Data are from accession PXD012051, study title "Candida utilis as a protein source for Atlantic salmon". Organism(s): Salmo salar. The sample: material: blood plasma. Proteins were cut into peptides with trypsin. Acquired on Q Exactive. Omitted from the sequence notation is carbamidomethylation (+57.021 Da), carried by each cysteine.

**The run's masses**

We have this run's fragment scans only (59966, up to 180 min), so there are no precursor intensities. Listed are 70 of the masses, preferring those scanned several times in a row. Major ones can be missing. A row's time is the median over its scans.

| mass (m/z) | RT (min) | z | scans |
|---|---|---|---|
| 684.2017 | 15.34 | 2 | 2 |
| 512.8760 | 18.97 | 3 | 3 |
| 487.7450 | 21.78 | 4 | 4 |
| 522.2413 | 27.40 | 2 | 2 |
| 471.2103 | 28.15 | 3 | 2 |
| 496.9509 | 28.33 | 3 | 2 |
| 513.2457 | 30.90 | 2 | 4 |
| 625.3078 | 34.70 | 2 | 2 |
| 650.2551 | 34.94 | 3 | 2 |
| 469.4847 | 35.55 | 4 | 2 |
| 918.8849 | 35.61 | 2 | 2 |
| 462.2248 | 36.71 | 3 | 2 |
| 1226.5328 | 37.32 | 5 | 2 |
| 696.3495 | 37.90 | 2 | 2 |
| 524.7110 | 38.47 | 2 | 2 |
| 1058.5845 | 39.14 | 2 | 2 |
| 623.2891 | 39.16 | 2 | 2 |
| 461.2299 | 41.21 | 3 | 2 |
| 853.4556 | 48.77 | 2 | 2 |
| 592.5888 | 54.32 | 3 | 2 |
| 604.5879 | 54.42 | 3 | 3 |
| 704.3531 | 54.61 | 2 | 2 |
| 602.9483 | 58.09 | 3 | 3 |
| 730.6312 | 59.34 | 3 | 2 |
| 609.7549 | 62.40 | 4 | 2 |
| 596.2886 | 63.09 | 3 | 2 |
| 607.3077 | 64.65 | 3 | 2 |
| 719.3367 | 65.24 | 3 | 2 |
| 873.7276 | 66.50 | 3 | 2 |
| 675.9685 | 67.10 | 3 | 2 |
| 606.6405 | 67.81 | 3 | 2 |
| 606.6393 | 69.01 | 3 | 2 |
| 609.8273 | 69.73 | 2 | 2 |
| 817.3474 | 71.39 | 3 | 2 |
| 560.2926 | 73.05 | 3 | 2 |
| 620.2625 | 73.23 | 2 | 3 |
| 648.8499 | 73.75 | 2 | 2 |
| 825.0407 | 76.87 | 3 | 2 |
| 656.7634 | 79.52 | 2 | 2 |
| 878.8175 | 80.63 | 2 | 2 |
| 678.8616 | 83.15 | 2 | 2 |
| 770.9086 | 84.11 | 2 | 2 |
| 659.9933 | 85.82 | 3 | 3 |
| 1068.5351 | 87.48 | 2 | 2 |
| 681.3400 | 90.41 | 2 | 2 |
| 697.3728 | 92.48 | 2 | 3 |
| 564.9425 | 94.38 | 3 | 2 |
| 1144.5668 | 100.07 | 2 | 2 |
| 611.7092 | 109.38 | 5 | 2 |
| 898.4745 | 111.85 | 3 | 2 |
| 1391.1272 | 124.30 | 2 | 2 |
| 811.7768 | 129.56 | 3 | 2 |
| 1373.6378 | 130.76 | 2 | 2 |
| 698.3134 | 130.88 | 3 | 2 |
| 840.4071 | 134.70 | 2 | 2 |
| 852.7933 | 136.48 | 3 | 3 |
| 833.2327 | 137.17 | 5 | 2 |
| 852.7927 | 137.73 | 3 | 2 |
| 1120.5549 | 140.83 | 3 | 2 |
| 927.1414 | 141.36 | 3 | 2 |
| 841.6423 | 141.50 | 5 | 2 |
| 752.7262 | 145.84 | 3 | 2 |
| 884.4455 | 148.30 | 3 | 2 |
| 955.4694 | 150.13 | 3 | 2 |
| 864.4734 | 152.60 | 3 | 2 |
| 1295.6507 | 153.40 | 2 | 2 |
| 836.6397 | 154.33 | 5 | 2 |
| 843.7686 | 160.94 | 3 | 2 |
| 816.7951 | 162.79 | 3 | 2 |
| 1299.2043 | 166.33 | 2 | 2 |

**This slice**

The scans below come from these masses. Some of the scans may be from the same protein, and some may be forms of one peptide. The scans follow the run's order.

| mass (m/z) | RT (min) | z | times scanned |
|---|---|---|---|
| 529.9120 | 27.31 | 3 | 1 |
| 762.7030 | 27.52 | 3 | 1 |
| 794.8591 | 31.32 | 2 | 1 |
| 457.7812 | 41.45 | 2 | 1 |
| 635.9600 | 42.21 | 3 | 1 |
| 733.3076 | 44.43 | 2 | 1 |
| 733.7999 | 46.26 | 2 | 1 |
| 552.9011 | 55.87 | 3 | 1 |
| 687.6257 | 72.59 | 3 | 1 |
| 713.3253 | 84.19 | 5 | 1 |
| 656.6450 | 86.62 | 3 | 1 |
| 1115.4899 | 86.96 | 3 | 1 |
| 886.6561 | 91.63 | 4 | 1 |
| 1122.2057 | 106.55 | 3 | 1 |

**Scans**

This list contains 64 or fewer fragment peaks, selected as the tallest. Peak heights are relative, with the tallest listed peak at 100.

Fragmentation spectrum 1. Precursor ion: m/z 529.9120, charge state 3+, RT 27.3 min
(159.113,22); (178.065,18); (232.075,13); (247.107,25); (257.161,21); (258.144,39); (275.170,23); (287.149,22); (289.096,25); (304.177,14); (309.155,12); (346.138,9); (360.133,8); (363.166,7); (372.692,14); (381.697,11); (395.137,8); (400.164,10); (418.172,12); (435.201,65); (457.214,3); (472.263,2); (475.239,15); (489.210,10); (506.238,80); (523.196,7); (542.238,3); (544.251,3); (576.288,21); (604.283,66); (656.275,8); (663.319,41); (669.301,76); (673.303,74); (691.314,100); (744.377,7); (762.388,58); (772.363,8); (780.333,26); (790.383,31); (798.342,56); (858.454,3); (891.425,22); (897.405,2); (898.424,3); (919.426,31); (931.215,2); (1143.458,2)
Top candidate: FRNGESVEYACQK
Certainty: 99%
Annotation:
  691.314 b(6)
  506.238 y(4)
  669.301 y(5)
  673.303 b(6)-H2O
  604.283 b(5)
  435.201 y(3)
  762.388 a(7)
  798.342 y(6)
  663.319 a(6)
  258.144 y(2)-NH3
  919.426 b(8)
  790.383 b(7)
  780.333 y(6)-H2O
  289.096 int(CQ)
  275.170 y(2)
  891.425 a(8)
  287.149 b(2)-NH3
  257.161 y(2)-H2O
  576.288 a(5)
  475.239 b(4)
  304.177 b(2)
  232.075 int(AC)
  418.172 y(3)-NH3
  489.210 y(4)-NH3
  360.133 int(ACQ)
  395.137 int(YAC)
  523.196 int(YACQ)
  457.214 int(RNGE)
  897.405 y(7)

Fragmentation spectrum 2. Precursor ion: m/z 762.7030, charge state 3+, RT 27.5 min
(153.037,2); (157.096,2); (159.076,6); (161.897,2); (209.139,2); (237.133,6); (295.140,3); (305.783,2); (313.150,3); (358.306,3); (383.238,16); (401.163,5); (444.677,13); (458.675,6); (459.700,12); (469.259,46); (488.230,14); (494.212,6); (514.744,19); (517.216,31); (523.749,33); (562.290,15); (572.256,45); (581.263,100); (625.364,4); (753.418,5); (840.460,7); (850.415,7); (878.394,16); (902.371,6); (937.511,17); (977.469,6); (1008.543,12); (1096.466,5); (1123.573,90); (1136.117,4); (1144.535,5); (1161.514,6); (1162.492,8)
Top candidate: NSWSLSWGDQGYIRMSRNK selected as M+1
Certainty: 30%
Annotation:
  1161.514 b(10)

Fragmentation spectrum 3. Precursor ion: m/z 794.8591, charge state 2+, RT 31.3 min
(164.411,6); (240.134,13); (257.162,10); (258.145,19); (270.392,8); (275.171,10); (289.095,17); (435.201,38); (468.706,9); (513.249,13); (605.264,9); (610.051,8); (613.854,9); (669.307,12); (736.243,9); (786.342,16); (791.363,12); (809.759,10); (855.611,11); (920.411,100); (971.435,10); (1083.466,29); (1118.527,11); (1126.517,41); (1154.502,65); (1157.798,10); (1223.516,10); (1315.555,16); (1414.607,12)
Against scan 1, the neutral mass is about 0.99 Da heavier. Shared peaks include that scan's y(2), y(3) and y(5). Moved by the same mass: that scan's b(5) to 605.264, b(7) to 791.363, b(8) to 920.411.
Top candidate: FRN(+0.98)GESVEYACQK
Certainty: 90%
Annotation:
  920.411 b(8)
  1154.502 b(10)
  1126.517 a(10)
  435.201 y(3)
  1083.466 b(9)
  258.145 y(2)-NH3
  289.095 int(CQ)
  786.342 precursor-NH3++
  791.363 b(7)
  669.307 y(5)
  275.171 y(2)
  257.162 y(2)-H2O
  605.264 b(5)

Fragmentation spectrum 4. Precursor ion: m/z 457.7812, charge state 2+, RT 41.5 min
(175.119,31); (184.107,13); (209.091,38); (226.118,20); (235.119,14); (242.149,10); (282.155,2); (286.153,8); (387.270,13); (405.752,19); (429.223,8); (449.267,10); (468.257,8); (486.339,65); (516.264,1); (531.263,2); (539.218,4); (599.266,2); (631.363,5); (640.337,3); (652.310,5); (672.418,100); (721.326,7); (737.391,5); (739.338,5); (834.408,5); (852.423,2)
Top candidate: NKWVVLR
Certainty: 99%
Annotation:
  672.418 y(5)
  486.339 y(4)
  175.119 y(1)
  226.118 b(2)-NH3
  387.270 y(3)
  449.267 precursor-NH3++
  429.223 b(3)
  286.153 int(WV)

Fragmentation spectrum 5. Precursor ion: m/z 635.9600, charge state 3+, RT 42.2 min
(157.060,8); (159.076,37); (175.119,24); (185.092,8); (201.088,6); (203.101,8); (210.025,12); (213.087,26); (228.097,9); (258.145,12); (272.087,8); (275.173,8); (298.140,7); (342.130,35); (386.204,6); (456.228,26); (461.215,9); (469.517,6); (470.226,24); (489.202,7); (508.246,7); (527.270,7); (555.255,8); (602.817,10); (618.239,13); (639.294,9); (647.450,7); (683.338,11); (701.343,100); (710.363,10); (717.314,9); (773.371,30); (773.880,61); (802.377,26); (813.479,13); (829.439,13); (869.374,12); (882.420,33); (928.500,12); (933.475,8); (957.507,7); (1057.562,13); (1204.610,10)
Top candidate: ASSDPDEFEVKPAEEQK
Certainty: 99%
Annotation:
  701.343 y(6)
  159.076 b(2)
  342.130 int(PDE)
  773.371 y(13)++
  829.439 y(7)
  1057.562 y(9)
  618.239 int(PDEFE)
  258.145 y(2)-NH3
  928.500 y(8)
  683.338 y(6)-H2O
  602.817 y(10)++
  1204.610 y(10)
  228.097 b(3)-H2O
  275.173 y(2)
  298.140 int(PAE)
  386.204 y(3)-H2O

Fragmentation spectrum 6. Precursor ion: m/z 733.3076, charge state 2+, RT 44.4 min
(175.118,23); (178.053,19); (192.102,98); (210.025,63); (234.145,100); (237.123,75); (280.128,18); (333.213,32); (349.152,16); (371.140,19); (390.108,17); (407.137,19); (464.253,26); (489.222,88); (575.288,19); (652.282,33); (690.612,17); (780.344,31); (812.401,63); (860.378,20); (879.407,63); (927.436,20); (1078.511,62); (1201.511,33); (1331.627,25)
Top candidate: YTCNDGYQMVSK
Certainty: 99%
Annotation:
  234.145 y(2)
  237.123 a(2)
  812.401 y(7)
  1201.511 y(10)
  333.213 y(3)
  464.253 y(4)
  927.436 y(8)
  575.288 y(5)-NH3
  407.137 b(3)-H2O
  390.108 int(CND)
  349.152 int(GYQ)

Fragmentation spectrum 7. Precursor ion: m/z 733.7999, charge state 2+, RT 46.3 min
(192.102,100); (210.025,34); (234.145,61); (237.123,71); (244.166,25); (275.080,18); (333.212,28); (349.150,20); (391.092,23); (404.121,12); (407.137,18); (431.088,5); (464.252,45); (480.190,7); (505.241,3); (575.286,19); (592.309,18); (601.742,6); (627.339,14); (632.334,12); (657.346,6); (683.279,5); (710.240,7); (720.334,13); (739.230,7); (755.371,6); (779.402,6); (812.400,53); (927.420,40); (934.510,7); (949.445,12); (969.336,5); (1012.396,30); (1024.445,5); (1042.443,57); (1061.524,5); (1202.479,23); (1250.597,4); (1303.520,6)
Against scan 6, this peptide measures about 0.98 Da heavier. Shared peaks include that scan's y(2), y(3), y(4), y(7) and y(8). Moved by the same mass: that scan's y(10) to 1202.479.
Top candidate: YTCN(+0.98)DGYQMVSK
Certainty: 99%
Annotation:
  237.123 a(2)
  234.145 y(2)
  1042.443 y(9)
  812.400 y(7)
  464.252 y(4)
  927.420 y(8)
  333.212 y(3)
  1202.479 y(10)
  391.092 int(CN(+0.98)D)
  349.150 int(GYQ)
  575.286 y(5)-NH3
  592.309 y(5)
  407.137 b(3)-H2O
  480.190 int(GYQM)
  755.371 y(6)
  1303.520 y(11)
  601.742 y(10)++
  1024.445 y(9)-H2O

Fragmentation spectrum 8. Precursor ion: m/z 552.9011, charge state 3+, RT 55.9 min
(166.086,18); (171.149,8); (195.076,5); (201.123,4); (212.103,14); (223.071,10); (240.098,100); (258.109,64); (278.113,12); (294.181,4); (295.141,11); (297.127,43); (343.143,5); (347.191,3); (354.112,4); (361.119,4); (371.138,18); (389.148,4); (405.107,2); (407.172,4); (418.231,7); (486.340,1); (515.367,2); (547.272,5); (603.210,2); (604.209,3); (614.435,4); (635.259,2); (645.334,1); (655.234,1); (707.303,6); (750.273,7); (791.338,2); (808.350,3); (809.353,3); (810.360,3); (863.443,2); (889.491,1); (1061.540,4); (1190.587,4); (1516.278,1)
Top candidate: FPTCEDVTCEAAEK
Certainty: 90%
Annotation:
  750.273 b(6)
  418.231 y(4)
  707.303 y(6)
  547.272 y(5)
  347.191 y(3)
  809.353 y(7) isotope
  808.350 y(7)
  635.259 b(5)
  791.338 y(7)-NH3

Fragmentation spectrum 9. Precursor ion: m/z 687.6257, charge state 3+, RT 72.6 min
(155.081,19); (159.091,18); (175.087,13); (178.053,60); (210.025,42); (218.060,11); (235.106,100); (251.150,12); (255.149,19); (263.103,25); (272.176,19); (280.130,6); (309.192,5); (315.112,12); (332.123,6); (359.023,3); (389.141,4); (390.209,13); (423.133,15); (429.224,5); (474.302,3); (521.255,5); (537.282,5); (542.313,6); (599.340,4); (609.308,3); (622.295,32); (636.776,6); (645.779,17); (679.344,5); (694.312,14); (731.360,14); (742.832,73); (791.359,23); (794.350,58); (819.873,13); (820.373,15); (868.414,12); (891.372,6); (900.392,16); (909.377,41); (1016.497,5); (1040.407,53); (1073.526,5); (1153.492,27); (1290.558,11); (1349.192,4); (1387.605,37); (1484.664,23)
Top candidate: DFCGPPPHLMN(+0.98)GDTMGGTR
Certainty: 99%
Annotation:
  235.106 a(2)
  742.832 y(14)++
  794.350 y(8)
  1040.407 y(10)
  909.377 y(9)
  1387.605 y(13)
  622.295 y(6)
  1153.492 y(11)
  263.103 b(2)
  1484.664 y(14)
  791.359 y(15)++
  155.081 int(GP)
  645.779 y(12)++
  423.133 b(3)
  820.373 y(16)++ isotope
  694.312 y(13)++
  390.209 y(4)
  819.873 y(16)++
  315.112 int(CGP)
  251.150 int(HL)
  1290.558 y(12)
  218.060 int(CG)
  891.372 y(9)-H2O
  636.776 y(12)-H2O++
  429.224 int(PPPH)
  521.255 y(5)

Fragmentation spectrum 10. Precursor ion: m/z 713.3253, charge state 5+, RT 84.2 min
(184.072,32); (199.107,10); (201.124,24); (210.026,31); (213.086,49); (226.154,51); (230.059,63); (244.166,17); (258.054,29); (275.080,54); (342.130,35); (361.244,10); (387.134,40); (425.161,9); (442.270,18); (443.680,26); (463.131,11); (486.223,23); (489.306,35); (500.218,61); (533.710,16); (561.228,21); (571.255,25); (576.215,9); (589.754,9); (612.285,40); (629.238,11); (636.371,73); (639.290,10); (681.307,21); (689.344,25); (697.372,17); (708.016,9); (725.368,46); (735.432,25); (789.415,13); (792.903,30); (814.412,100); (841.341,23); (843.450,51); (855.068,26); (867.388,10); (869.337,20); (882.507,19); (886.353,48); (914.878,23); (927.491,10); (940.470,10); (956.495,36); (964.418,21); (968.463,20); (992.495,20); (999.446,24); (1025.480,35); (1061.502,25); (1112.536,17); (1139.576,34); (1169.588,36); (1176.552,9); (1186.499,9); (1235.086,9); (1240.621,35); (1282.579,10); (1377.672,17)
Top candidate: CNPKPCELPDETAN(+0.98)GHYSIHAGDDFVFGATIK selected as M+1
Certainty: 90%
Annotation:
  636.371 y(6)
  500.218 b(8)++
  275.080 b(2)
  886.353 b(7)
  725.368 int(PKPCEL)
  387.134 int(PCE)
  612.285 int(PKPCE)
  1169.588 y(11)
  342.130 int(PDE)
  489.306 y(5)
  1025.480 y(19)++
  1240.621 y(12)
  258.054 b(2)-NH3
  855.068 y(24)+++
  443.680 b(7)++
  689.344 y(13)++
  735.432 y(7)
  999.446 b(8)
  869.337 b(7)-NH3
  882.507 y(8)
  1377.672 y(13)
  789.415 y(15)++
  629.238 int(PDETAN(+0.98))
  361.244 y(3)

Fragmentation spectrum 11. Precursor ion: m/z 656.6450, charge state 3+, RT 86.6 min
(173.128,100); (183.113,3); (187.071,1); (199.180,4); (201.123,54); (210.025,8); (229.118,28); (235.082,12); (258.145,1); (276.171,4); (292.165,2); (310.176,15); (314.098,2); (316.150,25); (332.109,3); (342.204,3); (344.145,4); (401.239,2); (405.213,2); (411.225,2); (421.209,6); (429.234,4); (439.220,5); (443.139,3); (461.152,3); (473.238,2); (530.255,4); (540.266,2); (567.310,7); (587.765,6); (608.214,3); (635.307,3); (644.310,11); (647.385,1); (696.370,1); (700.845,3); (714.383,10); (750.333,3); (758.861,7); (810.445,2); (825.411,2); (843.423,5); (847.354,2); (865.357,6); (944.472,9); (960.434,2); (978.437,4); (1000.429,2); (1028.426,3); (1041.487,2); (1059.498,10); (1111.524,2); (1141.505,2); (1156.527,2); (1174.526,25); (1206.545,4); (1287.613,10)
Top candidate: DISIGAWFEACIDNVTR selected as M+1
Certainty: 20%
Close rivals: IN(+0.98)FHMERMSVSMKDNK 15%
Annotation (first sequence):
  201.123 a(2)
  229.118 b(2)
  316.150 b(3)
  1059.498 y(9)-H2O
  429.234 b(4)
  411.225 b(4)-H2O
  401.239 a(4)
  258.145 int(SIG)

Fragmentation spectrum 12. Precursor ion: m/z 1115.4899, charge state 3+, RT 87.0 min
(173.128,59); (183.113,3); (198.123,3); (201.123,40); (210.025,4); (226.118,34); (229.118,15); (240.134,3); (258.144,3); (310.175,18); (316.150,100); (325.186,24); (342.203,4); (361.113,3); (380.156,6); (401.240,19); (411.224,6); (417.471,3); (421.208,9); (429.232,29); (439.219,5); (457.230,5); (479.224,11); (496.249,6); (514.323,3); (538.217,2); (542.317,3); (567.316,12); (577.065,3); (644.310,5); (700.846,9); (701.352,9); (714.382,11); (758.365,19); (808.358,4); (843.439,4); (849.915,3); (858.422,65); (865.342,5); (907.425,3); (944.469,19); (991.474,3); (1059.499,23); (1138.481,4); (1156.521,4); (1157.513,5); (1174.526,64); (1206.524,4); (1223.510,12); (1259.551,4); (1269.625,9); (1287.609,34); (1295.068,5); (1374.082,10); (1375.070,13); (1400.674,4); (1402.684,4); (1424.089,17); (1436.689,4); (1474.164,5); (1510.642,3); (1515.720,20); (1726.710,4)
Top candidate: GNPQVVCAAGGMWN(+0.98)SRFPTCEDVTCEAAEK selected as M+2
Certainty: 35%
Close rivals: GNPQVVCAAGGMWNSRFPTCEDVTCEAAEK selected as M+3 20%
A deamidated peptide is hard to tell from a heavier isotope of the unmodified one.
Annotation (first sequence):
  1424.089 y(25)++
  1223.510 y(21)++
  479.224 b(5)-NH3
  380.156 b(4)-NH3
  496.249 b(5)
  1259.551 b(23)-NH3++
  808.358 y(7)
  258.144 y(2)-H2O
  907.425 y(8)

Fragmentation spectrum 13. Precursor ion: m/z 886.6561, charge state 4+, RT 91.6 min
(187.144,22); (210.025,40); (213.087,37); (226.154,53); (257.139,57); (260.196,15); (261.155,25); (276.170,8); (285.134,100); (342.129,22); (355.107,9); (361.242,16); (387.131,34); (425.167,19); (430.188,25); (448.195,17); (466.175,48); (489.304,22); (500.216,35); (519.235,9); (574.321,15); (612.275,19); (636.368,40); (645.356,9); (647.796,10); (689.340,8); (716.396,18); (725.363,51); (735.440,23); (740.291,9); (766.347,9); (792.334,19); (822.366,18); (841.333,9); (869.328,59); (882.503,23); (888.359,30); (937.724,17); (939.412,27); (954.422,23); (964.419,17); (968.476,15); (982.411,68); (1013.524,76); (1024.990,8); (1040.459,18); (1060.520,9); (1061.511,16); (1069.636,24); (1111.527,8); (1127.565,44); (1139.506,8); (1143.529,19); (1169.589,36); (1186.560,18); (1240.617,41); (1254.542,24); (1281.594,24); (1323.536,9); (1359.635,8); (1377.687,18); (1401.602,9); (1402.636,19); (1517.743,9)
Top candidate: CN(-17.03)PKPCELPDETANGHYSIHAGDDFVFGATIK
Certainty: 70%
Annotation:
  982.411 b(8)
  869.328 b(7)
  725.363 int(PKPCEL)
  466.175 b(4)-NH3
  1240.617 y(12)
  636.368 y(6)
  1169.589 y(11)
  500.216 int(PCEL)
  387.131 int(PCE)
  1281.594 y(24)++
  735.440 y(7)
  954.422 a(8)
  882.503 y(8)
  342.129 int(PDE)
  489.304 y(5)
  1402.636 y(26)++
  792.334 b(21)+++
  1377.687 y(13)
  964.419 b(8)-H2O
  361.242 y(3)
  260.196 y(2)
  355.107 b(3)
  740.291 b(6)
  841.333 a(7)
  1060.520 y(20)++
  1323.536 b(11)
  689.340 y(13)++
  1024.990 y(19)++

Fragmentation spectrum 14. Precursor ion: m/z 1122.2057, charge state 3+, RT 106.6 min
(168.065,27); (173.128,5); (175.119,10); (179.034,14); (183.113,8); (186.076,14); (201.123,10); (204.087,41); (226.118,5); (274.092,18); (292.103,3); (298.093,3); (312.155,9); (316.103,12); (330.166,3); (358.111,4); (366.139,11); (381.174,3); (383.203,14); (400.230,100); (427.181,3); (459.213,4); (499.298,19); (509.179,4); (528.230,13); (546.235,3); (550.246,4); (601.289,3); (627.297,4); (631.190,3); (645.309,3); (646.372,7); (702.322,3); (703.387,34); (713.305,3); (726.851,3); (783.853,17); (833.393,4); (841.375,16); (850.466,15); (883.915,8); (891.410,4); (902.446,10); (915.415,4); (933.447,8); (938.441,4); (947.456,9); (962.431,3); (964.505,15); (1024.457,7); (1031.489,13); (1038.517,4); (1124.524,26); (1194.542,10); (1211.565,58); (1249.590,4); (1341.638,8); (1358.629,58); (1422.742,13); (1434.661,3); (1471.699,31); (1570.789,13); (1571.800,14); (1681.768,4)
Top candidate: VTEESVKEEYKEDDIVLFSCNFGFVPAGR
Certainty: 99%
Annotation:
  400.230 y(4)
  1211.565 y(11)
  1358.629 y(12)
  703.387 y(7)
  1471.699 y(13)
  1124.524 y(10)
  499.298 y(5)
  783.853 b(13)++
  841.375 b(14)++
  850.466 y(8)
  964.505 y(9)
  1571.800 y(14) isotope
  383.203 y(4)-NH3
  1031.489 b(9)
  1570.789 y(14)
  528.230 b(5)-H2O
  201.123 b(2)
  175.119 y(1)
  1194.542 b(10)
  902.446 b(8)
  312.155 b(3)-H2O
  947.456 b(16)++
  183.113 b(2)-H2O
  646.372 y(6)
  226.118 int(PAG)
  173.128 a(2)
  509.179 int(FSCN)
  627.297 b(6)-H2O
  1249.590 b(21)-NH3++
  1681.768 b(14)
  459.213 b(4)
  938.441 b(16)-H2O++
  330.166 b(3)
  1434.661 b(12)-NH3
  546.235 b(5)
  645.309 b(6)

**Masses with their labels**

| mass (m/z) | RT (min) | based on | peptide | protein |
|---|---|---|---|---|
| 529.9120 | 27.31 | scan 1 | FRNGESVEYACQK | cfhl5 |
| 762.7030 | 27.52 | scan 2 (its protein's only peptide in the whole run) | NSWSLSWGDQGYIRMSRNK selected as M+1 (only a guess) | CATS, if the peptide is right (rests on one peptide) |
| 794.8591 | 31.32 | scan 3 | FRN(+0.98)GESVEYACQK | cfhl5 |
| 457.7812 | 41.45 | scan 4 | NKWVVLR | cfhl5 |
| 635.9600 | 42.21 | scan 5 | ASSDPDEFEVKPAEEQK | Uncharacterized protein LOC106587700 (A0A1S3PVP1) |
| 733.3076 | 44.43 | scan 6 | YTCNDGYQMVSK | cfhl5 |
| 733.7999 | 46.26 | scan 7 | YTCN(+0.98)DGYQMVSK | cfhl5 |
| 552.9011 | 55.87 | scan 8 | FPTCEDVTCEAAEK | cfhl5 |
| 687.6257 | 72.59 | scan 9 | DFCGPPPHLMN(+0.98)GDTMGGTR | cfhl5 |
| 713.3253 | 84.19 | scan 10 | CNPKPCELPDETAN(+0.98)GHYSIHAGDDFVFGATIK selected as M+1 | cfhl5 |
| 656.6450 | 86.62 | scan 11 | DISIGAWFEACIDNVTR selected as M+1 (only a guess) | - |
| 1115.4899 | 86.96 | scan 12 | GNPQVVCAAGGMWN(+0.98)SRFPTCEDVTCEAAEK selected as M+2 (only a guess) | cfhl5, if the peptide is right |
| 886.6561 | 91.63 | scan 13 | CN(-17.03)PKPCELPDETANGHYSIHAGDDFVFGATIK (uncertain) | cfhl5, if the peptide is right |
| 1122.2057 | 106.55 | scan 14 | VTEESVKEEYKEDDIVLFSCNFGFVPAGR | cfhl5 |

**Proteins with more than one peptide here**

- Scans 1, 3, 4, 6, 7, 8, 9, 10 and 14: 7 peptides of Complement factor H (cfhl5, A0ABM3CBB4). These scans cover residues 52-80, 88-94, 98-141, 220-233, 290-308 and 311-323 of its 415 residues. Scans 12 and 13 may belong here too.